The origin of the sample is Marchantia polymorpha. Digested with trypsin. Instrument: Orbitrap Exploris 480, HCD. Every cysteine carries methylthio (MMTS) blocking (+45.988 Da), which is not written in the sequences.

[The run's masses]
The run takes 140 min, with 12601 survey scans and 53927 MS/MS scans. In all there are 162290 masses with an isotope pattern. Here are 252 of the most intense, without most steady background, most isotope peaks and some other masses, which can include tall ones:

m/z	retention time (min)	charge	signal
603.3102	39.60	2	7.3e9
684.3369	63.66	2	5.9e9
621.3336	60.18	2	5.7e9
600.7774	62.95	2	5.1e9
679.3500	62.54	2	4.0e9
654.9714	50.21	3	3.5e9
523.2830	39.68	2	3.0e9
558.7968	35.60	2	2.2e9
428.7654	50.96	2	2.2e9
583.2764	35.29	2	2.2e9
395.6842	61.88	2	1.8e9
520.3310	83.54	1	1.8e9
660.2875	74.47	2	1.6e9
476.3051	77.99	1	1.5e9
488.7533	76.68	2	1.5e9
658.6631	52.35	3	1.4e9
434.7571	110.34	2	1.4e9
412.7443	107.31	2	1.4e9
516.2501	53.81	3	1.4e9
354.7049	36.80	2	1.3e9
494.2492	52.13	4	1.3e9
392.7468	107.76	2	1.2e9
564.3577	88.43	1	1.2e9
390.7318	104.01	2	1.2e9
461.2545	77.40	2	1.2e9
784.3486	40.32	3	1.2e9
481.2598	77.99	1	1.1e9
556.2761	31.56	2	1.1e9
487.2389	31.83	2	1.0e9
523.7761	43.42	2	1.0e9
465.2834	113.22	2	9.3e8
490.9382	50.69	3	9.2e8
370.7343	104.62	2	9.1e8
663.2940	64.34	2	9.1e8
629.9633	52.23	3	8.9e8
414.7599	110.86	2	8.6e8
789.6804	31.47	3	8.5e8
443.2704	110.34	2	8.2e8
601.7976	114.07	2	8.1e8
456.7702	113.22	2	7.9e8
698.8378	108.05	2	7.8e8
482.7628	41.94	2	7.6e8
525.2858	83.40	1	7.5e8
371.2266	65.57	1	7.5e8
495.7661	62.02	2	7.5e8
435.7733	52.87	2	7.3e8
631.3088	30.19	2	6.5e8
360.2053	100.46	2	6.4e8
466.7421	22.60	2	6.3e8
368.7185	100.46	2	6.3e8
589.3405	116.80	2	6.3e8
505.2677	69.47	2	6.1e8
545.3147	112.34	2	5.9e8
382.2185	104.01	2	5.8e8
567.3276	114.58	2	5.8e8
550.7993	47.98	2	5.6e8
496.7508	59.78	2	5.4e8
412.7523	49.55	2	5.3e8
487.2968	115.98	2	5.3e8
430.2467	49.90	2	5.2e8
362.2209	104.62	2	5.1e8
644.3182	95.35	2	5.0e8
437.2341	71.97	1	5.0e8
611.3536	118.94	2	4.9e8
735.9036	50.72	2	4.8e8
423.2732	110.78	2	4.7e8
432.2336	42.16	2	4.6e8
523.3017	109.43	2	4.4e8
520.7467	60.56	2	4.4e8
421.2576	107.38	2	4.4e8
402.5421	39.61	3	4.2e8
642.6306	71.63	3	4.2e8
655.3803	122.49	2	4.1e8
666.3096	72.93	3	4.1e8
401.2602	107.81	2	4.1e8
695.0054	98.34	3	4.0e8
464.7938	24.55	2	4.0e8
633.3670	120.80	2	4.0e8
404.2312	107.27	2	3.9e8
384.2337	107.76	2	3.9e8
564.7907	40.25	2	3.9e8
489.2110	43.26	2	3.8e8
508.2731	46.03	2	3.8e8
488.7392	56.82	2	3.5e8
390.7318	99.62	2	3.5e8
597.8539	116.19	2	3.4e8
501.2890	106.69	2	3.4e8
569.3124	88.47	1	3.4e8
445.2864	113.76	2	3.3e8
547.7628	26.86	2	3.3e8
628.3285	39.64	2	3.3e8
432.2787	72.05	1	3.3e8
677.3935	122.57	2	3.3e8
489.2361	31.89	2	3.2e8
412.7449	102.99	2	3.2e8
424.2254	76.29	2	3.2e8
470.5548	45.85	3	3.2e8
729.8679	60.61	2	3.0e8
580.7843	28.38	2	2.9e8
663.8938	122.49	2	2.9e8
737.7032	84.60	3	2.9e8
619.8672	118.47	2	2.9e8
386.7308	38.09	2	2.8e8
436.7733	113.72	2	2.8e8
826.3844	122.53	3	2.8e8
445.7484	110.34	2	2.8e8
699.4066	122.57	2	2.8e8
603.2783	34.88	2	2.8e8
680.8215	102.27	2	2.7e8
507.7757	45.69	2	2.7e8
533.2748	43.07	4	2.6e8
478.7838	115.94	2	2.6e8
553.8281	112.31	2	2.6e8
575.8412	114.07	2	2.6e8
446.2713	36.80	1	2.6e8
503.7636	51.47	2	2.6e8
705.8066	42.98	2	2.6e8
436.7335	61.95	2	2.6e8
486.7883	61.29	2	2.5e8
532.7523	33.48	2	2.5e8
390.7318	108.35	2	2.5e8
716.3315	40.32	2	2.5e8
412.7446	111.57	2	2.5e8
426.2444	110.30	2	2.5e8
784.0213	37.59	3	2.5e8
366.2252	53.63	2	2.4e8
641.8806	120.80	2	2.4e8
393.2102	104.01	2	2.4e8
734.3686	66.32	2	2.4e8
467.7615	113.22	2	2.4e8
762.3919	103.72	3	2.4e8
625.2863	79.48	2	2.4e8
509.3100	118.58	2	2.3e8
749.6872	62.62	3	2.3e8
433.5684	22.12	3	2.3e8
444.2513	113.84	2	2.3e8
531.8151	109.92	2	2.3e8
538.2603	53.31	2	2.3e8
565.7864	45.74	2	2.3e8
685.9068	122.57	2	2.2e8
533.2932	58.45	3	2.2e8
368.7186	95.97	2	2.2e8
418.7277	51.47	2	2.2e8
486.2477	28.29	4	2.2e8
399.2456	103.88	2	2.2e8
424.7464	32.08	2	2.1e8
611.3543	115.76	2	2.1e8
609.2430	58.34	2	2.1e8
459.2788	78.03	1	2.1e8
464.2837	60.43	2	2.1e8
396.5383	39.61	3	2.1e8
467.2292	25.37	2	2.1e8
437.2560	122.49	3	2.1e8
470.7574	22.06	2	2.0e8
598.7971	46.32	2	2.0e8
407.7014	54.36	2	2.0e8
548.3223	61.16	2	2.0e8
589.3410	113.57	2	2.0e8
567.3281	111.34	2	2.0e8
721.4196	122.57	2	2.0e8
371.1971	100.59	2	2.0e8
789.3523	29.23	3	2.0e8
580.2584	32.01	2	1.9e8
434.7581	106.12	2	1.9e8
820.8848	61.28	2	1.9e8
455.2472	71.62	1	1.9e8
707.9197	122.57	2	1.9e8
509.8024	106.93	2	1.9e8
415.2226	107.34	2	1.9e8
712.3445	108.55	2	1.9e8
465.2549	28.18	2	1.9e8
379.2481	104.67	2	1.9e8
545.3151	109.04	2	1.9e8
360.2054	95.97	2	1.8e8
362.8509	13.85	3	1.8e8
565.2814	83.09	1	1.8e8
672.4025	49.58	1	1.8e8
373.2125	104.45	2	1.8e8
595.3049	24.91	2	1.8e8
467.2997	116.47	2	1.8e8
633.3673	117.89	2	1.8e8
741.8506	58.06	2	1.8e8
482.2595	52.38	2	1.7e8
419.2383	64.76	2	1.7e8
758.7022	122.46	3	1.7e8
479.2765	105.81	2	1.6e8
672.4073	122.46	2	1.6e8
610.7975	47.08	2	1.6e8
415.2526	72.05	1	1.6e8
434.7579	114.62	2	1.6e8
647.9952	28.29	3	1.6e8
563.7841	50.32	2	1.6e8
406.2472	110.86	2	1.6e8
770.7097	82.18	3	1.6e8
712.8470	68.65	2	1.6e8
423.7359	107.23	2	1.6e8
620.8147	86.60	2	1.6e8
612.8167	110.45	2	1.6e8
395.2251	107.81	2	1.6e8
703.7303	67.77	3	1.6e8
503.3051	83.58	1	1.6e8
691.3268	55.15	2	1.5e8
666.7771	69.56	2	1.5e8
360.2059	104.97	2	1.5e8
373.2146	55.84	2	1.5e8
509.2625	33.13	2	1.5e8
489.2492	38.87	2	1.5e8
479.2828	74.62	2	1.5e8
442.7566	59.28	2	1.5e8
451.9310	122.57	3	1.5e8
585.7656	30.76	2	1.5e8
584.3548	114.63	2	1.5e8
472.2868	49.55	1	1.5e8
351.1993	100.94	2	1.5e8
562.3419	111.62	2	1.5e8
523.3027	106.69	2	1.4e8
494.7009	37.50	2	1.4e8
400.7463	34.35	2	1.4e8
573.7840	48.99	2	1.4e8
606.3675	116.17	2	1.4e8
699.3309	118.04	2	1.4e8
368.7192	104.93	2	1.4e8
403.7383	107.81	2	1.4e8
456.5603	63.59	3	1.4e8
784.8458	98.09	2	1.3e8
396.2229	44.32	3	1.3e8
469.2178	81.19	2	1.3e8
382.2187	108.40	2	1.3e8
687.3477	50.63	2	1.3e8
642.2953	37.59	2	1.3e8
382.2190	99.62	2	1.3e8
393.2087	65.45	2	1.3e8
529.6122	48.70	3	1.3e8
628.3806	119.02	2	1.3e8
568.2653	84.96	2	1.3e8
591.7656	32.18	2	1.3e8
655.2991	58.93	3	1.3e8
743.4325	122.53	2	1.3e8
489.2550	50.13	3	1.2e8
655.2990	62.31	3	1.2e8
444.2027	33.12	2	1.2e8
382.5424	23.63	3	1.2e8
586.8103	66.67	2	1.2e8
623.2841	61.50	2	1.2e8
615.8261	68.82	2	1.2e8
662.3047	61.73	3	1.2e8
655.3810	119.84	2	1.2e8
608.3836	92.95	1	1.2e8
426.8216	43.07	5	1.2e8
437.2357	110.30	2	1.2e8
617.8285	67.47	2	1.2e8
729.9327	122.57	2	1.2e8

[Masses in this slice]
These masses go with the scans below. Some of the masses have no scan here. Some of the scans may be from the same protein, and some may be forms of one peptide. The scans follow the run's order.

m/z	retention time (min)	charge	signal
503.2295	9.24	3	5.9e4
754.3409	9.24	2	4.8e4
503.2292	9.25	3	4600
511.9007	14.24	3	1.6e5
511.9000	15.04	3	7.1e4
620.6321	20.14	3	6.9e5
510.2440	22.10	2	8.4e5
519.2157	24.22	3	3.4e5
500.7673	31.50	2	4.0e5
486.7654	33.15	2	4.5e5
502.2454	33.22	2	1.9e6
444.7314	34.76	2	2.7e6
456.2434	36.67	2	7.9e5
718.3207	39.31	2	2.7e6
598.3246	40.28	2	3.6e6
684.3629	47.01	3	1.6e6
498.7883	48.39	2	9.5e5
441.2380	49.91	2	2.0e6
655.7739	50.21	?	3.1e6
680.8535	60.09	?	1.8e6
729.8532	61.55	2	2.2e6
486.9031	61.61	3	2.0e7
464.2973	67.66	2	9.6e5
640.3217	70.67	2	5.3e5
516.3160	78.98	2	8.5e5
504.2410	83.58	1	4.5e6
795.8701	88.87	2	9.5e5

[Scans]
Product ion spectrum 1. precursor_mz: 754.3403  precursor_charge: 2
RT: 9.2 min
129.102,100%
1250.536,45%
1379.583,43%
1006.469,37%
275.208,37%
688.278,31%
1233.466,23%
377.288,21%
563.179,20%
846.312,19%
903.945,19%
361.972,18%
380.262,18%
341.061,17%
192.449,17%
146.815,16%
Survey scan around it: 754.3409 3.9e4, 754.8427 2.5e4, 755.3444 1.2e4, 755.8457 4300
Candidate: KEEDADATEEDKK
ID confidence: fairly high
Peak identities: 129.102 -> y(1)-18, 1250.536 -> y(11), 1379.583 -> y(12), 1006.469 -> y(9), 275.208 -> y(2), 688.278 -> b(6), 1233.466 -> b(11)

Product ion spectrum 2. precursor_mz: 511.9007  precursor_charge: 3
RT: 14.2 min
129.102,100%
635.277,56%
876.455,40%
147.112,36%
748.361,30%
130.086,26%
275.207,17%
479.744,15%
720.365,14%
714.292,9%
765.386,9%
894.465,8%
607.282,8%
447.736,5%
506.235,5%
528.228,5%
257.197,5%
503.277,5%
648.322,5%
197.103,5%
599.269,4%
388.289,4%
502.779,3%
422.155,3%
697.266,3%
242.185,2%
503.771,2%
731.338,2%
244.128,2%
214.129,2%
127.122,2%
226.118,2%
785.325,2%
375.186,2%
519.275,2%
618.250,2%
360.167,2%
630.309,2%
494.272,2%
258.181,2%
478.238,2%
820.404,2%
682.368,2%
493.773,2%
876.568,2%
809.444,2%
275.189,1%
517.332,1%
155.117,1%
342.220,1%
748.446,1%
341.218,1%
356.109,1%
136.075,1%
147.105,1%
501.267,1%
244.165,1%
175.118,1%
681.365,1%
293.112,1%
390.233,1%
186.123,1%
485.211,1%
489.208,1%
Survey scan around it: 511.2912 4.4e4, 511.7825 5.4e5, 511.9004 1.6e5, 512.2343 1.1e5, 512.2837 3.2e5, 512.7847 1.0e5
Candidate: [Delta:H(2)C(2)]-KEEDADATEEDKK
ID confidence: medium
Peak identities: 129.102 -> y(1)-18, 147.112 -> y(1), 130.086 -> y(1)-17, 275.207 -> y(2), 714.292 -> b(6), 528.228 -> b(4), 257.197 -> y(2)-18, 648.322 -> y(5), 599.269 -> b(5), 697.266 -> b(6)-17, 127.122 -> a(1), 785.325 -> b(7), 375.186 -> y(6)^2, 519.275 -> y(4), 630.309 -> y(5)-18, 258.181 -> y(2)-17, 820.404 -> y(7), 155.117 -> b(1), 501.267 -> y(4)-18, 390.233 -> y(3)

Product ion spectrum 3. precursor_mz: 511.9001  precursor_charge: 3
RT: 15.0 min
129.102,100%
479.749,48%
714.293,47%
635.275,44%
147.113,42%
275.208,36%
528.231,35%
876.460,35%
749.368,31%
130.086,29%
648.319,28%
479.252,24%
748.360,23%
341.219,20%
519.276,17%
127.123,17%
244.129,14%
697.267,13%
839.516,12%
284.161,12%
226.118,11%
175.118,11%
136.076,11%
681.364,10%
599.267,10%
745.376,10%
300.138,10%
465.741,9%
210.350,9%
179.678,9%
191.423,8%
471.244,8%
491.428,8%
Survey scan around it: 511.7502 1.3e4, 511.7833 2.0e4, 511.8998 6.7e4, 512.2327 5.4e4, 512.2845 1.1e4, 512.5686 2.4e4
Candidate: [Delta:H(2)C(2)]-KEEDADATEEDKK
ID confidence: medium
Peak identities: 129.102 -> y(1)-18, 714.293 -> b(6), 147.113 -> y(1), 275.208 -> y(2), 528.231 -> b(4), 749.368 -> y(6), 130.086 -> y(1)-17, 648.319 -> y(5), 519.276 -> y(4), 127.123 -> a(1), 244.129 -> internal-DK, 697.267 -> b(6)-17, 284.161 -> b(2), 599.267 -> b(5), 300.138 -> b(5)^2

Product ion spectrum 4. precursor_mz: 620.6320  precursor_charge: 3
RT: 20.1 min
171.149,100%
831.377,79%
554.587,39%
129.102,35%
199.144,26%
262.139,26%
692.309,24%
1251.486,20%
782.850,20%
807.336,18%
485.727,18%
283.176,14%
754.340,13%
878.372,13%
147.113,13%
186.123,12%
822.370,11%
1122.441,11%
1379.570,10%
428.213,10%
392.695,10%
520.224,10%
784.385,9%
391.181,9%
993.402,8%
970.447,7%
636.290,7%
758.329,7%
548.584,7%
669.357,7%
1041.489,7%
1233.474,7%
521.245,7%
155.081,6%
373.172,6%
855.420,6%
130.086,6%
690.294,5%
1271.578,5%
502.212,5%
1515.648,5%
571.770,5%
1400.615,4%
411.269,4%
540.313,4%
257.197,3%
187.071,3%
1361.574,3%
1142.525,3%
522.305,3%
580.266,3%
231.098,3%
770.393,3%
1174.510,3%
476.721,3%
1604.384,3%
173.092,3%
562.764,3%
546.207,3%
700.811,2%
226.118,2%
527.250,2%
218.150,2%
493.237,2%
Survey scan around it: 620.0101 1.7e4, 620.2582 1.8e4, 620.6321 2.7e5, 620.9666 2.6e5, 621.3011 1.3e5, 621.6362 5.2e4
Candidate: VVPGKKEEDADATEEDK
ID confidence: high
Peak identities: 171.149 -> a(2), 831.377 -> y(15)^2, 554.587 -> y(15)^3, 129.102 -> y(1)-18, 199.144 -> b(2), 262.139 -> y(2), 692.309 -> y(6), 1251.486 -> y(11), 782.850 -> y(14)^2, 807.336 -> y(7), 283.176 -> internal-PGK, 754.340 -> y(13)^2, 878.372 -> y(8), 147.113 -> y(1), 186.123 -> internal-GK, 822.370 -> y(15)-18^2, 1122.441 -> y(10), 1379.570 -> y(12), 520.224 -> y(4), 391.181 -> y(3), 993.402 -> y(9), 669.357 -> internal-PGKKEE, 1233.474 -> y(11)-18, 155.081 -> internal-PG, 373.172 -> y(3)-18, 130.086 -> y(1)-17, 690.294 -> y(12)^2, 502.212 -> y(4)-18, 411.269 -> internal-PGKK, 540.313 -> internal-PGKKE, 257.197 -> internal-KK, 187.071 -> internal-DA, 1361.574 -> y(12)-18, 231.098 -> internal-TE, 173.092 -> internal-AT

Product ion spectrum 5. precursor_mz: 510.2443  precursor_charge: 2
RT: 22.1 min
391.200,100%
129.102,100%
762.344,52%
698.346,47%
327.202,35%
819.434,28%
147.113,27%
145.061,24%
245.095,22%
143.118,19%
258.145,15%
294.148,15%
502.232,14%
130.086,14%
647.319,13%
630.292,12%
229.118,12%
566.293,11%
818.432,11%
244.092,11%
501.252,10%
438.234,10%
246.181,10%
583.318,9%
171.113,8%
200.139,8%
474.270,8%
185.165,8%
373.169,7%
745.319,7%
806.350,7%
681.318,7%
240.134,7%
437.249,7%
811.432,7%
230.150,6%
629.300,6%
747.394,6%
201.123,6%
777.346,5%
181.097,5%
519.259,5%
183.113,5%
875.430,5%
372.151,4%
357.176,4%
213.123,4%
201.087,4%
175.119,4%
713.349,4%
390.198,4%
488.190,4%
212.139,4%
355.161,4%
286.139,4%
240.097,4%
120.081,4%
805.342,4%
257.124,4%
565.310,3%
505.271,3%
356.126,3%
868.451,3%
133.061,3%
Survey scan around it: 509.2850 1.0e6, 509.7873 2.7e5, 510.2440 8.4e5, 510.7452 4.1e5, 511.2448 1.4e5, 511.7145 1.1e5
Candidate: SGLDQQPM[Oxidation]K
ID confidence: high
Peak identities: 391.200 -> y(3), 129.102 -> y(1)-18, 762.344 -> y(6), 698.346 -> y(6)-64, 327.202 -> y(3)-64, 147.113 -> y(1), 145.061 -> b(2), 245.095 -> internal-PM[Oxidation], 143.118 -> internal-GL-28, 258.145 -> b(3), 294.148 -> y(2), 502.232 -> y(4)-17, 130.086 -> y(1)-17, 647.319 -> y(5), 630.292 -> y(5)-17, 229.118 -> internal-LD, 244.092 -> internal-DQ, 501.252 -> y(4)-18, 583.318 -> y(5)-64, 171.113 -> internal-GL, 373.169 -> b(4), 745.319 -> y(6)-17, 240.134 -> b(3)-18, 811.432 -> y(7)-64, 230.150 -> a(3), 201.123 -> internal-LD-28, 519.259 -> y(4), 875.430 -> y(7), 372.151 -> internal-DQQ, 357.176 -> internal-LDQ, 355.161 -> b(4)-18, 286.139 -> internal-GLD, 257.124 -> internal-QQ, 868.451 -> y(8)-64

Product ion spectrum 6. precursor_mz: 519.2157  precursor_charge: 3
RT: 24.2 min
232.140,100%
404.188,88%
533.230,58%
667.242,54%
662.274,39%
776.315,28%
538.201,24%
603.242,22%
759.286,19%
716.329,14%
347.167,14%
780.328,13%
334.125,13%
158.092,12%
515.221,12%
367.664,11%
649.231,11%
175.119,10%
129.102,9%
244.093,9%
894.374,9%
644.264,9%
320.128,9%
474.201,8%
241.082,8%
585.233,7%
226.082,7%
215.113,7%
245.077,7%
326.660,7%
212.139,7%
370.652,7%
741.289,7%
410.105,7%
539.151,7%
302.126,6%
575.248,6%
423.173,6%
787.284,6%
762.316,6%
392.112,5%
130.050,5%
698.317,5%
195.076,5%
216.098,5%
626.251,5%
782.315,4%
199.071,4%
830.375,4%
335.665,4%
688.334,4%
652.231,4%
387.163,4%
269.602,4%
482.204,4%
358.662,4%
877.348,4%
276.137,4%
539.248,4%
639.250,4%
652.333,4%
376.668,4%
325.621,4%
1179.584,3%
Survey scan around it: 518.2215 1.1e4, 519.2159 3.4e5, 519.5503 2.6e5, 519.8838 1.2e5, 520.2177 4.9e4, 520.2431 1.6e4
Candidate: KM[Oxidation]M[Oxidation]DELNEEGDGR
ID confidence: high
Peak identities: 232.140 -> y(2), 404.188 -> y(4), 533.230 -> y(5), 667.242 -> b(5), 662.274 -> y(6), 776.315 -> y(7), 538.201 -> b(4), 603.242 -> b(5)-64, 759.286 -> y(7)-17, 716.329 -> b(6)-64, 347.167 -> y(3), 780.328 -> b(6), 334.125 -> b(5)^2, 158.092 -> y(1)-17, 515.221 -> y(5)-18, 649.231 -> b(5)-18, 175.119 -> y(1), 244.093 -> internal-NE, 894.374 -> b(7), 644.264 -> y(6)-18, 474.201 -> b(4)-64, 226.082 -> internal-NE-18, 215.113 -> y(2)-17, 245.077 -> internal-DE, 212.139 -> b(2)-64, 410.105 -> internal-M[Oxidation]M[Oxidation]D, 539.151 -> internal-M[Oxidation]M[Oxidation]DE, 423.173 -> b(3), 762.316 -> b(6)-18, 392.112 -> internal-M[Oxidation]DE, 216.098 -> internal-NE-28, 830.375 -> b(7)-64, 387.163 -> y(4)-17, 269.602 -> b(4)^2, 877.348 -> b(7)-17, 276.137 -> b(2), 639.250 -> a(5)

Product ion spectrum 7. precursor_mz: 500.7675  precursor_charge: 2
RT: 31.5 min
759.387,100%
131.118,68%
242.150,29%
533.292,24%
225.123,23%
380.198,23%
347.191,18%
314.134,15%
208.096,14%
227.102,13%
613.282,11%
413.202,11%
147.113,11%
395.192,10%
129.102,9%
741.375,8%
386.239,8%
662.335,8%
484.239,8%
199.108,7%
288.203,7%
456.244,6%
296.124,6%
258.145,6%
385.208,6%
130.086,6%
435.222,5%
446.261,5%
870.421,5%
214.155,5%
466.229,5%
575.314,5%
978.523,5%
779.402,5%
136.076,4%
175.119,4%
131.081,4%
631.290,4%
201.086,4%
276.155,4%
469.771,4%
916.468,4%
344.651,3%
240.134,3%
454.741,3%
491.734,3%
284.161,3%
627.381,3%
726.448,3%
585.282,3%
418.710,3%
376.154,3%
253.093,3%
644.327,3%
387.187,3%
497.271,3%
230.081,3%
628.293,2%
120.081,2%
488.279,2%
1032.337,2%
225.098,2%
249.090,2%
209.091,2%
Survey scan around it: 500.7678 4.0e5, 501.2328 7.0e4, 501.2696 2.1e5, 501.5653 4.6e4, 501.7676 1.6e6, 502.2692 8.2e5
Candidate: LQPESVAEK
ID confidence: high
Peak identities: 759.387 -> y(7), 242.150 -> b(2), 533.292 -> y(5), 225.123 -> b(2)-17, 380.198 -> y(7)^2, 347.191 -> y(3), 314.134 -> internal-PES, 227.102 -> internal-PE, 613.282 -> internal-PESVAE, 413.202 -> internal-PESV, 147.113 -> y(1), 129.102 -> y(1)-18, 741.375 -> y(7)-18, 662.335 -> y(6), 484.239 -> internal-PESVA, 199.108 -> internal-PE-28, 296.124 -> internal-PES-18, 258.145 -> y(2)-18, 130.086 -> y(1)-17, 435.222 -> y(8)-18^2, 446.261 -> y(4), 870.421 -> y(8)-17, 214.155 -> a(2), 201.086 -> internal-AE, 276.155 -> y(2), 644.327 -> y(6)-18, 387.187 -> internal-ESVA, 209.091 -> internal-PE-18

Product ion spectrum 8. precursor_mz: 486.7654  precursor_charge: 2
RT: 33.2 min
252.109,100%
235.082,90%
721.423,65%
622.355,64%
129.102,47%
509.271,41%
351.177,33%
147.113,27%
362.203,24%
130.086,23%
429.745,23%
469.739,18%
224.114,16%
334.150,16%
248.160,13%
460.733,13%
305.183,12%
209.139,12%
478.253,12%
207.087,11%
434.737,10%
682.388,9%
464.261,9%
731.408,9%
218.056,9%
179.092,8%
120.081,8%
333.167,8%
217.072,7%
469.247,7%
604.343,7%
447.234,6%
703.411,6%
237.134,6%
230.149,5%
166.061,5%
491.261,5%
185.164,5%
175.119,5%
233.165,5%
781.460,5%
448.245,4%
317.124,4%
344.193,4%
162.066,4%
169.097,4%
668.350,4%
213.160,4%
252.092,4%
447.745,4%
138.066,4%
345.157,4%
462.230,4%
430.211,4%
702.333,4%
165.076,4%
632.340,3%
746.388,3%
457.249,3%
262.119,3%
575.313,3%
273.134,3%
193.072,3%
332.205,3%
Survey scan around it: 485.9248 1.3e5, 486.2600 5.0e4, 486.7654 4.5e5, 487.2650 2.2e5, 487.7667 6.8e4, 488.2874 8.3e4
Candidate: NHVLFGGTK
ID confidence: high
Peak identities: 252.109 -> b(2), 235.082 -> b(2)-17, 721.423 -> y(7), 622.355 -> y(6), 129.102 -> y(1)-18, 509.271 -> y(5), 351.177 -> b(3), 147.113 -> y(1), 362.203 -> y(4), 130.086 -> y(1)-17, 429.745 -> y(8)^2, 224.114 -> a(2), 334.150 -> b(3)-17, 248.160 -> y(2), 305.183 -> y(3), 209.139 -> internal-HV-28, 478.253 -> precursor-17^2, 464.261 -> b(4), 120.081 -> immonium F, 333.167 -> b(3)-18, 604.343 -> y(6)-18, 447.234 -> b(4)-17, 703.411 -> y(7)-18, 237.134 -> internal-HV, 230.149 -> y(2)-18, 491.261 -> y(5)-18, 185.164 -> internal-VL-28, 344.193 -> y(4)-18, 668.350 -> b(6), 213.160 -> internal-VL, 262.119 -> internal-FGG

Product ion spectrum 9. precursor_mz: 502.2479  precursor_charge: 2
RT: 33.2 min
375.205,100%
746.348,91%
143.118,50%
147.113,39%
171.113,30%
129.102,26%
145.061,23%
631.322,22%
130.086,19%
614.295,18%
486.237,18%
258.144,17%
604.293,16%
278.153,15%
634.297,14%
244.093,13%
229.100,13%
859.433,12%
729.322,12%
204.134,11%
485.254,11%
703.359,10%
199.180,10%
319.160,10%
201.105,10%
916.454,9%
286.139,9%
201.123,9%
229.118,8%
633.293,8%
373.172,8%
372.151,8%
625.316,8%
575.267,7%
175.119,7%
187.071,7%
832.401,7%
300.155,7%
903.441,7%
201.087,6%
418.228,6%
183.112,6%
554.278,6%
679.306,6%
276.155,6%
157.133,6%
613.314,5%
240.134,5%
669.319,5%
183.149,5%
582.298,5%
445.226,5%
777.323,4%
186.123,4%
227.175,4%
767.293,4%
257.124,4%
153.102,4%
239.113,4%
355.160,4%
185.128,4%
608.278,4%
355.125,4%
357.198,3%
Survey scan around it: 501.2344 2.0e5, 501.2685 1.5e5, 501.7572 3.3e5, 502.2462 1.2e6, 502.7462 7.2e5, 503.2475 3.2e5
Compared with scan 5, the neutral mass is about 15.99 Da lighter. The peaks in common include that scan's b(2), b(3), b(4) and y(1). Moved by the same mass: that scan's y(2) to 278.153, y(3) to 375.205, y(5) to 631.322, y(6) to 746.348, y(7) to 859.433.
Candidate: SGLDQQPMK
ID confidence: high
Peak identities: 375.205 -> y(3), 746.348 -> y(6), 143.118 -> internal-GL-28, 147.113 -> y(1), 171.113 -> internal-GL, 129.102 -> y(1)-18, 145.061 -> b(2), 631.322 -> y(5), 130.086 -> y(1)-17, 614.295 -> y(5)-17, 486.237 -> y(4)-17, 258.144 -> b(3), 278.153 -> y(2), 244.093 -> internal-DQ, 229.100 -> internal-PM, 859.433 -> y(7), 729.322 -> y(6)-17, 485.254 -> y(4)-18, 201.105 -> internal-PM-28, 916.454 -> y(8), 286.139 -> internal-GLD, 201.123 -> internal-LD-28, 229.118 -> internal-LD, 373.172 -> b(4), 372.151 -> internal-DQQ, 240.134 -> b(3)-18, 257.124 -> internal-QQ, 355.160 -> b(4)-18

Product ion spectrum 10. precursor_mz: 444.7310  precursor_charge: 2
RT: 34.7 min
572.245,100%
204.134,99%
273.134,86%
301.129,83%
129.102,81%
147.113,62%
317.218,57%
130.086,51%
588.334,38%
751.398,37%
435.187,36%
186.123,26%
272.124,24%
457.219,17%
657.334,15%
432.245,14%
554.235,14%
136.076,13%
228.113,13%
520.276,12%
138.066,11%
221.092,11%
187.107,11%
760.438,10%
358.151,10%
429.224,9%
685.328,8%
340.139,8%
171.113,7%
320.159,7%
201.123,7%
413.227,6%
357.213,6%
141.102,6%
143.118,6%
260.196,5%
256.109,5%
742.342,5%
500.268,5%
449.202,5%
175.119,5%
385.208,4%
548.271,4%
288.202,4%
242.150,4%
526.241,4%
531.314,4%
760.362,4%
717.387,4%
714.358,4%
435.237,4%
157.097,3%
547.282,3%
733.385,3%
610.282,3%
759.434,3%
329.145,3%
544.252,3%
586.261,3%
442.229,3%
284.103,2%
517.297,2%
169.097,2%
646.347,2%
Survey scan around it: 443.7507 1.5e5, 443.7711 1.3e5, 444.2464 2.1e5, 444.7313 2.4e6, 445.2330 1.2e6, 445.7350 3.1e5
Candidate: HYGVDIGK
ID confidence: high
Peak identities: 572.245 -> b(5), 204.134 -> y(2), 273.134 -> a(2), 301.129 -> b(2), 129.102 -> y(1)-18, 147.113 -> y(1), 317.218 -> y(3), 130.086 -> y(1)-17, 588.334 -> y(6), 751.398 -> y(7), 435.187 -> internal-YGVD, 186.123 -> y(2)-18, 272.124 -> internal-GVD, 457.219 -> b(4), 657.334 -> a(6), 432.245 -> y(4), 554.235 -> b(5)-18, 136.076 -> immonium Y, 221.092 -> internal-YG, 187.107 -> y(2)-17, 358.151 -> b(3), 429.224 -> a(4), 685.328 -> b(6), 340.139 -> b(3)-18, 171.113 -> internal-IG, 320.159 -> internal-YGV, 143.118 -> internal-IG-28, 385.208 -> internal-GVDI, 531.314 -> y(5), 157.097 -> internal-GV, 733.385 -> y(7)-18, 544.252 -> a(5)

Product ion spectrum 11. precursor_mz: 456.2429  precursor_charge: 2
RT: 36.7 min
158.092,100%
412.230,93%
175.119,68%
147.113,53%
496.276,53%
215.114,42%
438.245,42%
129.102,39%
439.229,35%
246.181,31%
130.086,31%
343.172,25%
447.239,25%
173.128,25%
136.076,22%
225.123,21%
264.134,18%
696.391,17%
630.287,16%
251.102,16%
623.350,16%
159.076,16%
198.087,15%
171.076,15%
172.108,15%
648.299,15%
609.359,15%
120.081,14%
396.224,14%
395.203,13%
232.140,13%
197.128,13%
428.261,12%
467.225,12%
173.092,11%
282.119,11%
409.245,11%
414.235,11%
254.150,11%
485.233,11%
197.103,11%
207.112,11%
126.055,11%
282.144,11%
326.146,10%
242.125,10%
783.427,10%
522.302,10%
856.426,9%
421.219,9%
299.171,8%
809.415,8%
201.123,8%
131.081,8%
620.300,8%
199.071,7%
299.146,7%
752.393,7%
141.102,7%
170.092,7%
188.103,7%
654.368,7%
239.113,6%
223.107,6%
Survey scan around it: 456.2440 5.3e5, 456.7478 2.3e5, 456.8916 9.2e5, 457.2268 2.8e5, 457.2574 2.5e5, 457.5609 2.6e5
Candidate: QSSLSYVK
ID confidence: high
Peak identities: 147.113 -> y(1), 496.276 -> y(4), 129.102 -> y(1)-18, 246.181 -> y(2), 130.086 -> y(1)-17, 447.239 -> precursor-18^2, 136.076 -> immonium Y, 696.391 -> y(6), 198.087 -> b(2)-18, 648.299 -> b(6)-18, 609.359 -> y(5), 409.245 -> y(3), 485.233 -> b(5)-18, 783.427 -> y(7), 199.071 -> b(2)-17, 188.103 -> a(2)

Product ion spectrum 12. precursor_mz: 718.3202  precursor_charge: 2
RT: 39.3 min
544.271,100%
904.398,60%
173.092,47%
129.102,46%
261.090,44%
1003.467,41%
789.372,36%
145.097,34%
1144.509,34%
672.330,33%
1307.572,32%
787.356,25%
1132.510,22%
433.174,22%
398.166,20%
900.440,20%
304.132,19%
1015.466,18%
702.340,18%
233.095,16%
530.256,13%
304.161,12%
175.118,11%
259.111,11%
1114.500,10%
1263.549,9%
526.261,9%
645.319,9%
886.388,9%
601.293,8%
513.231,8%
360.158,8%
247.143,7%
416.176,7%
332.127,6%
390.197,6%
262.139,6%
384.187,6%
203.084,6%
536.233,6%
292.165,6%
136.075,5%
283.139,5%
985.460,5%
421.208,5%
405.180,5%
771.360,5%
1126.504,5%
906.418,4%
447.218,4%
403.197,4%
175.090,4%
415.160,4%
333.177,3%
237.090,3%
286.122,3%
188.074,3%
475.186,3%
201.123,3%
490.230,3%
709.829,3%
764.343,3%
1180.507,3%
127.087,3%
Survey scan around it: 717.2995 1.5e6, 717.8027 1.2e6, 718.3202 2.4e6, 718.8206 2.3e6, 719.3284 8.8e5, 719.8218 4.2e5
Candidate: TAMEVDSGTPGGADK
ID confidence: high
Peak identities: 544.271 -> y(6), 904.398 -> y(10), 173.092 -> b(2), 129.102 -> y(1)-18, 261.090 -> internal-ME, 1003.467 -> y(11), 789.372 -> y(9), 145.097 -> a(2), 1132.510 -> y(12), 433.174 -> b(4), 398.166 -> internal-PGGAD, 304.132 -> b(3), 702.340 -> y(8), 233.095 -> internal-ME-28, 1114.500 -> y(12)-18, 1263.549 -> y(13), 526.261 -> y(6)-18, 645.319 -> y(7), 886.388 -> y(10)-18, 360.158 -> internal-MEV, 332.127 -> internal-AME, 390.197 -> y(4), 262.139 -> y(2), 203.084 -> internal-AM, 283.139 -> internal-PGGA, 985.460 -> y(11)-18, 405.180 -> a(4), 771.360 -> y(9)-18, 447.218 -> y(5), 175.090 -> internal-AM-28, 415.160 -> b(4)-18, 333.177 -> y(3), 286.122 -> b(3)-18, 475.186 -> internal-MEVD
Probably mixed in: KYEDIDAAPEER [z=2] - 175.118 -> y(1), 292.165 -> b(2), 304.161 -> y(2), 421.208 -> b(3), 530.256 -> y(4), 536.233 -> b(4), 601.293 -> y(5), 672.330 -> y(6), 764.343 -> b(6), 787.356 -> y(7), 900.440 -> y(8), 906.418 -> b(8), 1015.466 -> y(9), 1144.509 -> y(10), 1307.572 -> y(11)

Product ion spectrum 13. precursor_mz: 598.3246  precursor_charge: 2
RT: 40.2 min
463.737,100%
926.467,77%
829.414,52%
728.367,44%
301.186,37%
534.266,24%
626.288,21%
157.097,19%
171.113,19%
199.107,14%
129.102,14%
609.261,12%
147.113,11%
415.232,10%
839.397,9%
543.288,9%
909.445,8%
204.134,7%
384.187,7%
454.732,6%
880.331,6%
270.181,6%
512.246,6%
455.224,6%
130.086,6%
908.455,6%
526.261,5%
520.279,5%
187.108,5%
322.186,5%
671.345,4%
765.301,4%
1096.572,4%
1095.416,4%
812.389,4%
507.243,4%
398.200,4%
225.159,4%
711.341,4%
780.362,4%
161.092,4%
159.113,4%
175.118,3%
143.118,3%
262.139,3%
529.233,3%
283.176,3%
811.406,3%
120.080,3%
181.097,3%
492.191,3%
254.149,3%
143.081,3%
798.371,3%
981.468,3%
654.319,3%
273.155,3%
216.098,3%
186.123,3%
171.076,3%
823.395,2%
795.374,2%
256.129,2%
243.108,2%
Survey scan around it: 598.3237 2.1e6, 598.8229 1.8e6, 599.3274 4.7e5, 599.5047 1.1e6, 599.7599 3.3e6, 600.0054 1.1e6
Candidate: VGLPTGQQNPGK
ID confidence: high
Peak identities: 463.737 -> y(9)^2, 926.467 -> y(9), 829.414 -> y(8), 728.367 -> y(7), 301.186 -> y(3), 626.288 -> internal-PTGQQN, 157.097 -> b(2), 171.113 -> internal-GL, 199.107 -> internal-PT, 129.102 -> a(2), 147.113 -> y(1), 415.232 -> y(4), 543.288 -> y(5), 909.445 -> y(9)-17, 204.134 -> y(2), 384.187 -> internal-PTGQ, 454.732 -> y(9)-18^2, 270.181 -> b(3), 512.246 -> internal-PTGQQ, 455.224 -> y(9)-17^2, 130.086 -> y(1)-17, 908.455 -> y(9)-18, 526.261 -> y(5)-17, 520.279 -> y(10)^2, 187.108 -> y(2)-17, 671.345 -> y(6), 1096.572 -> y(11), 812.389 -> y(8)-17, 398.200 -> y(4)-17, 711.341 -> y(7)-17, 143.118 -> internal-GL-28, 283.176 -> y(3)-18, 811.406 -> y(8)-18, 181.097 -> internal-PT-18, 654.319 -> y(6)-17, 186.123 -> y(2)-18, 256.129 -> internal-PTG, 243.108 -> internal-QN

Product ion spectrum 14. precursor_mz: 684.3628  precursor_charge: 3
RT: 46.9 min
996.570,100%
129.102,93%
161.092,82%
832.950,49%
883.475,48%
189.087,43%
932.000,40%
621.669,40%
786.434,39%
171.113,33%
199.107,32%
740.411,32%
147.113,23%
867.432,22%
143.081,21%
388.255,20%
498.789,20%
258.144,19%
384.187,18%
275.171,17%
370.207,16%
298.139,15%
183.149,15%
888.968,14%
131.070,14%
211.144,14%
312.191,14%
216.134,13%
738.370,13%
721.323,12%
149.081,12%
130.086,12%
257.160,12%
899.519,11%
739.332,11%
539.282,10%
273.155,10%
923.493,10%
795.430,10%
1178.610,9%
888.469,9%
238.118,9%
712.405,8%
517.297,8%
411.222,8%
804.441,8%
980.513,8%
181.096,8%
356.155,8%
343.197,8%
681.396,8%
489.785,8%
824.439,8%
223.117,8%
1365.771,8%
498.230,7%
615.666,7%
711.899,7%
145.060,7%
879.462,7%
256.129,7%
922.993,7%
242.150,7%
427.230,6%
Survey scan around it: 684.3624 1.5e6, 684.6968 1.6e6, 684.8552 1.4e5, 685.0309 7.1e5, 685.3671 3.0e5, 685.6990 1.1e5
Candidate: TSPTGQGGPGSKPLTPAELQK
ID confidence: high
Peak identities: 996.570 -> y(9), 129.102 -> y(1)-18, 161.092 -> a(2), 832.950 -> y(17)^2, 883.475 -> y(18)^2, 189.087 -> b(2), 932.000 -> y(19)^2, 621.669 -> y(19)^3, 786.434 -> y(7), 171.113 -> internal-PT-28, 199.107 -> internal-PT, 740.411 -> y(15)^2, 147.113 -> y(1), 388.255 -> y(3), 498.789 -> y(9)^2, 258.144 -> a(3), 384.187 -> internal-PTGQ, 275.171 -> y(2), 370.207 -> internal-PGSK, 298.139 -> internal-PAE, 183.149 -> internal-PL-28, 211.144 -> internal-PL, 312.191 -> internal-PLT, 216.134 -> internal-SK, 130.086 -> y(1)-17, 257.160 -> y(2)-18, 899.519 -> y(8), 539.282 -> internal-PAELQ, 273.155 -> internal-GSK, 923.493 -> y(19)-17^2, 795.430 -> y(16)-18^2, 238.118 -> internal-PTG-18, 712.405 -> y(14)^2 13C, 517.297 -> y(4), 411.222 -> internal-PAEL, 804.441 -> y(16)^2, 181.096 -> internal-PT-18, 343.197 -> y(6)^2, 489.785 -> y(9)-18^2, 824.439 -> y(17)-17^2, 1365.771 -> y(13), 498.230 -> internal-PTGQGG, 711.899 -> y(14)^2, 145.060 -> internal-GS, 256.129 -> internal-PTG, 922.993 -> y(19)-18^2, 242.150 -> internal-LQ

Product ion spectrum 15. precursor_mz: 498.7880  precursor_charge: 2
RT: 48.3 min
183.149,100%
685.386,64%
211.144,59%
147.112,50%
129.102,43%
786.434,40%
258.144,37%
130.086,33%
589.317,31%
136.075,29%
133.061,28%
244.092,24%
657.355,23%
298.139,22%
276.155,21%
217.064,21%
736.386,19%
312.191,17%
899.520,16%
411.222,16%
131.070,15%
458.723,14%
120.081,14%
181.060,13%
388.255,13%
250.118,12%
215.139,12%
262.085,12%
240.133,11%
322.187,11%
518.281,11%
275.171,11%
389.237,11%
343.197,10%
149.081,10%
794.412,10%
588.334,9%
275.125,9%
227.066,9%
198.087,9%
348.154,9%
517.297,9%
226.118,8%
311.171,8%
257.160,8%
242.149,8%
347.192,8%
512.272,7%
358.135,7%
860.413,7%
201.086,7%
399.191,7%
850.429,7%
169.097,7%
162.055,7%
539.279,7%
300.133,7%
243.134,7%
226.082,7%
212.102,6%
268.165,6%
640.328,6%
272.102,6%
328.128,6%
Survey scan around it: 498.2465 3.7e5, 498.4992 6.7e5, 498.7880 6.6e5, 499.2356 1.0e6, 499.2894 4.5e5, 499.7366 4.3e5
Relative to scan 14, this peptide measures about 1054.51 Da lighter. The peaks in common include scan 14's y(1), y(2), y(3), y(4), y(6)^2, y(7) and y(8).
Candidate: PLTPAELQK
ID confidence: high
Peak identities: 183.149 -> a(2), 685.386 -> y(6), 211.144 -> b(2), 147.112 -> y(1), 129.102 -> y(1)-18, 786.434 -> y(7), 258.144 -> y(2)-17, 130.086 -> y(1)-17, 298.139 -> internal-PAE, 312.191 -> b(3), 899.520 -> y(8), 411.222 -> internal-PAEL, 388.255 -> y(3), 215.139 -> internal-LT, 275.171 -> y(2), 343.197 -> y(6)^2, 588.334 -> y(5), 517.297 -> y(4), 257.160 -> y(2)-18, 242.149 -> internal-LQ, 201.086 -> internal-AE, 169.097 -> internal-PA, 539.279 -> internal-PAELQ, 243.134 -> internal-EL

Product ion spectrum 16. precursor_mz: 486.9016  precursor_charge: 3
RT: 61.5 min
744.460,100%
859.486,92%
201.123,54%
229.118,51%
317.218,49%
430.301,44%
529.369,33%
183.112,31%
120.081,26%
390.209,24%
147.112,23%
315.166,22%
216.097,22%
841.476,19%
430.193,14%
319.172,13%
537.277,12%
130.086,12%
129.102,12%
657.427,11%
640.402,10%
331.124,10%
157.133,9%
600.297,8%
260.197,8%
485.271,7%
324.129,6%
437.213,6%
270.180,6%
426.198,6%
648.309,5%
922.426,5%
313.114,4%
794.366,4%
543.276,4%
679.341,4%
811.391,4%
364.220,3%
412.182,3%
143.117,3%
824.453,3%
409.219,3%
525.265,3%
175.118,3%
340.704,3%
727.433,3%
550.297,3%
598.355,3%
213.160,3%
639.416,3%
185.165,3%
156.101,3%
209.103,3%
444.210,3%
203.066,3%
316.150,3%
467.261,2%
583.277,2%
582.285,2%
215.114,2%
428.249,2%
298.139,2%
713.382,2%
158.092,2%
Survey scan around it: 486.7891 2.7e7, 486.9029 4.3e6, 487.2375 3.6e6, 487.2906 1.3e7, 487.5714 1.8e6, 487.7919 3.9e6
Candidate: LDAHLEDQFASGR
ID confidence: high
Peak identities: 201.123 -> a(2), 229.118 -> b(2), 120.081 -> immonium F, 390.209 -> y(4), 216.097 -> internal-ASG, 319.172 -> y(3), 537.277 -> y(5), 324.129 -> internal-DAH, 437.213 -> b(4), 648.309 -> y(6)-17, 922.426 -> b(8), 794.366 -> b(7), 679.341 -> b(6), 409.219 -> a(4), 175.118 -> y(1), 550.297 -> b(5), 215.114 -> y(2)-17, 158.092 -> y(1)-17
Probably mixed in: LDSQVIGLK [z=2] - 147.112 -> y(1), 260.197 -> y(2), 316.150 -> b(3), 317.218 -> y(3), 430.301 -> y(4), 444.210 -> b(4), 529.369 -> y(5), 543.276 -> b(5), 657.427 -> y(6), 713.382 -> b(7), 744.460 -> y(7), 859.486 -> y(8)

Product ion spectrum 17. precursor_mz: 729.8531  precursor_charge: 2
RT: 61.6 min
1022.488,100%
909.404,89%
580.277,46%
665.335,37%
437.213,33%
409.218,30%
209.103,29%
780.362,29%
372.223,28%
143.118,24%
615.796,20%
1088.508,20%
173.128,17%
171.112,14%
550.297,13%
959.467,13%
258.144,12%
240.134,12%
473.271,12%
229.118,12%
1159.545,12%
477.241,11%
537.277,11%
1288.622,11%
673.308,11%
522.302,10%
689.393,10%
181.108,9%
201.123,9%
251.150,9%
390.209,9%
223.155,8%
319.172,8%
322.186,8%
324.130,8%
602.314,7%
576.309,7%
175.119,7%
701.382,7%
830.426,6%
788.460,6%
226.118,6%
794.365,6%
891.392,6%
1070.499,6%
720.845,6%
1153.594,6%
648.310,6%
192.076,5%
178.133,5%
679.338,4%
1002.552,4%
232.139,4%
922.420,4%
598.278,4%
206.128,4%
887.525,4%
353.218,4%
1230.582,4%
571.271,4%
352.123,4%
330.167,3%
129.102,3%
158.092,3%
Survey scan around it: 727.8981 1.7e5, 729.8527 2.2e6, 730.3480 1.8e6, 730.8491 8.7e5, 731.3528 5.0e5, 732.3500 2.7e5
The same neutral mass as scan 16, at another charge and at about the same time. Shared peaks include scan 16's b(5), b(6), b(7), b(8), y(1), y(3), y(4) and y(5).
Candidate: LDAHLEDQFASGR
ID confidence: high
Peak identities: 1022.488 -> y(9), 909.404 -> y(8), 580.277 -> y(10)^2, 665.335 -> y(6), 437.213 -> b(4), 409.218 -> a(4), 209.103 -> internal-AH, 780.362 -> y(7), 615.796 -> y(11)^2, 550.297 -> b(5), 229.118 -> b(2), 1159.545 -> y(10), 537.277 -> y(5), 673.308 -> y(12)^2, 522.302 -> a(5), 181.108 -> internal-AH-28, 201.123 -> a(2), 251.150 -> internal-HL, 390.209 -> y(4), 223.155 -> internal-HL-28, 319.172 -> y(3), 322.186 -> internal-AHL, 324.130 -> internal-DAH, 175.119 -> y(1), 794.365 -> b(7), 891.392 -> y(8)-18, 720.845 -> precursor-18^2, 648.310 -> y(6)-17, 679.338 -> b(6), 232.139 -> y(2), 922.420 -> b(8), 1230.582 -> y(11), 571.271 -> y(10)-18^2, 158.092 -> y(1)-17
Probably mixed in: AVSIEEEVETPQK [z=2] - 171.112 -> b(2), 258.144 -> b(3), 372.223 -> y(3), 473.271 -> y(4), 602.314 -> y(5), 701.382 -> y(6), 830.426 -> y(7), 959.467 -> y(8), 1088.508 -> y(9), 1288.622 -> y(11)

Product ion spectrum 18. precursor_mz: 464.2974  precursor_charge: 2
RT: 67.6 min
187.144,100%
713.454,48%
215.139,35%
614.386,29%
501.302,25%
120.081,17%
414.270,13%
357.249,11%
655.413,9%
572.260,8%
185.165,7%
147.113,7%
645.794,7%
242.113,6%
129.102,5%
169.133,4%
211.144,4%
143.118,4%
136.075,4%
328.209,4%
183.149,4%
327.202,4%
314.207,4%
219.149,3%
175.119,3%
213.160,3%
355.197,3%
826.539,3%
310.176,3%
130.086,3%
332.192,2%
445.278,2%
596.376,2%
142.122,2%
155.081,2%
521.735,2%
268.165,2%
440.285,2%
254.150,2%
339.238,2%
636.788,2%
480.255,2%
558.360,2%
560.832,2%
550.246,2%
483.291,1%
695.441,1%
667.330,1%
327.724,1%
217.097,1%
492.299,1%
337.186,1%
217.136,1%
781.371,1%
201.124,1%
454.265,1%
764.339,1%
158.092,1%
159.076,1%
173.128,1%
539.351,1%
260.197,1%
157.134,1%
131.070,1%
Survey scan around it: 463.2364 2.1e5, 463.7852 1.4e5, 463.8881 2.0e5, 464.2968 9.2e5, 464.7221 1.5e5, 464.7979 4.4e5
Candidate: TLVLSGPLK
ID confidence: high
Peak identities: 187.144 -> a(2), 713.454 -> y(7), 215.139 -> b(2), 614.386 -> y(6), 501.302 -> y(5), 414.270 -> y(4), 357.249 -> y(3), 185.165 -> internal-LV-28, 147.113 -> y(1), 242.113 -> internal-SGP, 129.102 -> y(1)-18, 211.144 -> internal-PL, 183.149 -> internal-PL-28, 314.207 -> b(3), 213.160 -> internal-LV, 355.197 -> internal-LSGP, 826.539 -> y(8), 130.086 -> y(1)-17, 596.376 -> y(6)-18, 155.081 -> internal-GP, 268.165 -> internal-GPL, 339.238 -> y(3)-18, 483.291 -> y(5)-18, 695.441 -> y(7)-18, 201.124 -> internal-LS, 173.128 -> internal-LS-28, 260.197 -> y(2)

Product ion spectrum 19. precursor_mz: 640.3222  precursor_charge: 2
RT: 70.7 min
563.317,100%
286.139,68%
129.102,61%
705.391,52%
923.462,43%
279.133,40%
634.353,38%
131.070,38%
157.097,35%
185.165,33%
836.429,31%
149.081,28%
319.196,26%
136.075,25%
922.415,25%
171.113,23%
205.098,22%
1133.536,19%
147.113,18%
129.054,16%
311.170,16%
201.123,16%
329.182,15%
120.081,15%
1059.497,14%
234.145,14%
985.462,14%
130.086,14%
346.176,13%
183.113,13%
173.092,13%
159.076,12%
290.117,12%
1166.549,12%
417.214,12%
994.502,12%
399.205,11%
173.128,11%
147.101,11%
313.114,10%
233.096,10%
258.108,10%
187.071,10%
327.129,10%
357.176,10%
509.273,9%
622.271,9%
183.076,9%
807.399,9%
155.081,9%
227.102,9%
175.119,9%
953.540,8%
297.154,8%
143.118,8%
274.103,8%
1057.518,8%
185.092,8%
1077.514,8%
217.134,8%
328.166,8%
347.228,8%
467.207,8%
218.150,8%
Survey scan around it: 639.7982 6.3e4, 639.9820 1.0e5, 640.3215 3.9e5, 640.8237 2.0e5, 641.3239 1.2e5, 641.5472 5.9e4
Candidate: LGDASMAAPFTAK
ID confidence: high
Peak identities: 563.317 -> y(5), 286.139 -> b(3), 129.102 -> y(1)-18, 705.391 -> y(7), 923.462 -> y(9), 634.353 -> y(6), 836.429 -> y(8), 319.196 -> y(3), 171.113 -> b(2), 1133.536 -> b(12), 147.113 -> y(1), 201.123 -> y(2)-17, 329.182 -> a(4), 120.081 -> immonium F, 130.086 -> y(1)-17, 346.176 -> internal-PFT, 173.092 -> internal-TA, 159.076 -> internal-AS, 290.117 -> internal-ASM, 1166.549 -> y(12), 417.214 -> internal-APFT, 994.502 -> y(10), 187.071 -> internal-DA, 357.176 -> b(4), 155.081 -> internal-TA-18, 143.118 -> a(2), 274.103 -> internal-DAS, 328.166 -> internal-PFT-18, 218.150 -> y(2)

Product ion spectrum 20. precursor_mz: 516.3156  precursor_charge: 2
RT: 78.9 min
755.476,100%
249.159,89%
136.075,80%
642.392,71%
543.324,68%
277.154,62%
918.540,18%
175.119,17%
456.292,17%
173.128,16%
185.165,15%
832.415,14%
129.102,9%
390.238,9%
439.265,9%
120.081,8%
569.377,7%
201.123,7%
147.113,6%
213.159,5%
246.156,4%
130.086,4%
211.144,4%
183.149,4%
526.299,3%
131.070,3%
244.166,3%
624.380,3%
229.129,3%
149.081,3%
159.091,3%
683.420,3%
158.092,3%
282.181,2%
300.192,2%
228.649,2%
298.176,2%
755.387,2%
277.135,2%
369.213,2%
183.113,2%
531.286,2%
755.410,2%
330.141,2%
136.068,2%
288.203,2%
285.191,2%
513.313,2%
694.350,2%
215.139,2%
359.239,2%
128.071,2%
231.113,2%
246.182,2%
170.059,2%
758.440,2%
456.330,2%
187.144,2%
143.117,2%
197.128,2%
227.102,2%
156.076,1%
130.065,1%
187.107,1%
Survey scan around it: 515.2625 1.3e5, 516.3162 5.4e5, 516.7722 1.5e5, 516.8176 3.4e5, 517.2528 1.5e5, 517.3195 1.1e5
Candidate: LYLVSPIAR
ID confidence: high
Peak identities: 755.476 -> y(7), 249.159 -> a(2), 136.075 -> immonium Y, 642.392 -> y(6), 543.324 -> y(5), 277.154 -> b(2), 918.540 -> y(8), 175.119 -> y(1), 456.292 -> y(4), 185.165 -> internal-LV-28, 390.238 -> b(3), 439.265 -> y(4)-17, 213.159 -> internal-LV, 246.156 -> y(2), 211.144 -> internal-PI, 183.149 -> internal-PI-28, 526.299 -> y(5)-17, 624.380 -> y(6)-18, 229.129 -> y(2)-17, 158.092 -> y(1)-17, 282.181 -> internal-PIA, 300.192 -> internal-LVS, 228.649 -> y(4)^2, 298.176 -> internal-SPI, 369.213 -> internal-SPIA, 359.239 -> y(3), 187.107 -> internal-VS

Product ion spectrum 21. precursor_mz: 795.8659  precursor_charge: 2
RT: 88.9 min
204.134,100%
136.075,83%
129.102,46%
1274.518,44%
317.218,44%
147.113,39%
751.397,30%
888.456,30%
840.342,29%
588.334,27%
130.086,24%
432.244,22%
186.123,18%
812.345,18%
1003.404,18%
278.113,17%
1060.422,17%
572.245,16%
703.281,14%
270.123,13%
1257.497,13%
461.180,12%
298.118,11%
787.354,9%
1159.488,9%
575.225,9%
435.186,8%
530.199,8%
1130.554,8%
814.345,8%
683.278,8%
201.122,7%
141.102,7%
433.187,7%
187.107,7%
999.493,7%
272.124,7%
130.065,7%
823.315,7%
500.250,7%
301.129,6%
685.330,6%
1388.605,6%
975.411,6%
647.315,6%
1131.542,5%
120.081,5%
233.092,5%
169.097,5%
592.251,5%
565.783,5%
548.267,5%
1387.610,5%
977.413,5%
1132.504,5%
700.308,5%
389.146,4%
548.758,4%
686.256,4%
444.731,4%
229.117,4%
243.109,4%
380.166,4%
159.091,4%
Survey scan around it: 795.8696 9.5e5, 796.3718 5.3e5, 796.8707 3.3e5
Compared with scan 10, this peptide measures about 702.27 Da heavier. Recurring here: scan 10's y(1), y(2), y(3), y(4), y(6) and y(7). Moved by the same mass: scan 10's b(2) to 1003.404 (b(7) here), b(3) to 1060.422 (b(8) here), b(4) to 1159.488 (b(9) here), b(5) to 1274.518 (b(10) here), b(6) to 1387.610 (b(11) here).
Candidate: [Gln->pyro-Glu]-QWYNQHYGVDIGK
ID confidence: high
Peak identities: 204.134 -> y(2), 136.075 -> immonium Y, 129.102 -> y(1)-18, 1274.518 -> b(10), 317.218 -> y(3), 147.113 -> y(1), 751.397 -> y(7), 888.456 -> y(8), 840.342 -> b(6), 588.334 -> y(6), 130.086 -> y(1)-17, 432.244 -> y(4), 186.123 -> y(2)-18, 812.345 -> a(6), 1003.404 -> b(7), 278.113 -> internal-YN, 1060.422 -> b(8), 703.281 -> b(5), 270.123 -> a(2), 1257.497 -> b(10)-17, 461.180 -> b(3), 298.118 -> b(2), 787.354 -> precursor-17^2, 1159.488 -> b(9), 575.225 -> b(4), 435.186 -> internal-YGVD, 1130.554 -> y(10), 201.122 -> internal-DI-28, 433.187 -> a(3), 187.107 -> y(2)-17, 999.493 -> y(9)-17, 272.124 -> internal-GVD, 823.315 -> b(6)-17, 500.250 -> y(9)-17^2, 301.129 -> internal-HY, 1388.605 -> b(11) 13C, 975.411 -> a(7), 647.315 -> y(11)^2, 592.251 -> internal-WYNQ, 565.783 -> y(10)^2, 1387.610 -> b(11), 686.256 -> b(5)-17, 444.731 -> y(8)^2, 229.117 -> internal-DI, 243.109 -> internal-NQ, 380.166 -> internal-NQH, 159.091 -> immonium W

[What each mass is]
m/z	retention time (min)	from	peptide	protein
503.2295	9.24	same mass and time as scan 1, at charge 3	KEEDADATEEDKK	40S ribosomal protein S8 (A0A176VVF4)
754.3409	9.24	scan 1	KEEDADATEEDKK	40S ribosomal protein S8 (A0A176VVF4)
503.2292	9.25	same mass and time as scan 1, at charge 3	KEEDADATEEDKK	40S ribosomal protein S8 (A0A176VVF4)
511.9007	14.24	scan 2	[Delta:H(2)C(2)]-KEEDADATEEDKK (uncertain)	40S ribosomal protein S8 (A0A176VVF4), if the peptide is right
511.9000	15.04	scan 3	[Delta:H(2)C(2)]-KEEDADATEEDKK (uncertain)	40S ribosomal protein S8 (A0A176VVF4), if the peptide is right
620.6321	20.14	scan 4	VVPGKKEEDADATEEDK	40S ribosomal protein S8 (A0A176VVF4)
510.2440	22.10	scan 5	SGLDQQPM[Oxidation]K	Sugar phosphate transporter domain-containing protein (A0A176WDI1)
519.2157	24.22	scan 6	KM[Oxidation]M[Oxidation]DELNEEGDGR	Cation-transporting ATPase (A0A176WM28)
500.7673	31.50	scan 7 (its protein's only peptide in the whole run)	LQPESVAEK	HotDog ACOT-type domain-containing protein (A0AAF6B7F6) (rests on one peptide)
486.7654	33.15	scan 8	NHVLFGGTK	Cation-transporting ATPase (A0A176WM28)
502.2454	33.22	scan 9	SGLDQQPMK	Sugar phosphate transporter domain-containing protein (A0A176WDI1)
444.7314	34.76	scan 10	HYGVDIGK	40S ribosomal protein S8 (A0A176VVF4)
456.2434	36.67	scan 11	QSSLSYVK	Sugar phosphate transporter domain-containing protein (A0A176WDI1)
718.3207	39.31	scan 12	TAMEVDSGTPGGADK	H/ACA ribonucleoprotein complex subunit 2 (A0A176WDK1)
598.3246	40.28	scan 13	VGLPTGQQNPGK	Cation-transporting ATPase (A0A176WM28)
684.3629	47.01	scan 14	TSPTGQGGPGSKPLTPAELQK	Cation-transporting ATPase (A0A176WM28)
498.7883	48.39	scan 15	PLTPAELQK	Cation-transporting ATPase (A0A176WM28)
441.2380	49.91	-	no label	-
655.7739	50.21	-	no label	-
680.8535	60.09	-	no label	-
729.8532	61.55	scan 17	LDAHLEDQFASGR	40S ribosomal protein S8 (A0A176VVF4)
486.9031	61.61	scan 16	LDAHLEDQFASGR	40S ribosomal protein S8 (A0A176VVF4)
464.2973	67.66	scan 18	TLVLSGPLK	H/ACA ribonucleoprotein complex subunit 2 (A0A176WDK1)
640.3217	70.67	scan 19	LGDASMAAPFTAK	Cation-transporting ATPase (A0A176WM28)
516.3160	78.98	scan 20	LYLVSPIAR	H/ACA ribonucleoprotein complex subunit 2 (A0A176WDK1)
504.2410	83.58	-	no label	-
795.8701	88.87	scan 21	[Gln->pyro-Glu]-QWYNQHYGVDIGK	40S ribosomal protein S8 (A0A176VVF4)

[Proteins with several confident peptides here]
- Scans 1, 4, 10, 16, 17 and 21: 5 peptides of 40S ribosomal protein S8 (AXG93_4343s1180, A0A176VVF4). These scans cover residues 112-124, 128-145 and 163-175 of its 219 residues. Scans 2 and 3 may belong here too.
- Scans 5, 9 and 11: 2 peptides of Sugar phosphate transporter domain-containing protein (AXG93_1962s1070, A0A176WDI1). These scans cover residues 587-594 and 608-616 of its 625 residues.
- Scans 6, 8, 13, 14, 15 and 19: 6 peptides of Cation-transporting ATPase (AXG93_1200s1680, A0A176WM28). These scans cover residues 361-369, 925-957, 962-974 and 981-993 of its 1247 residues.
- Scans 12, 18 and 20: 3 peptides of H/ACA ribonucleoprotein complex subunit 2 (AXG93_1962s1750, A0A176WDK1). These scans cover residues 2-16, 21-29 and 120-128 of its 158 residues.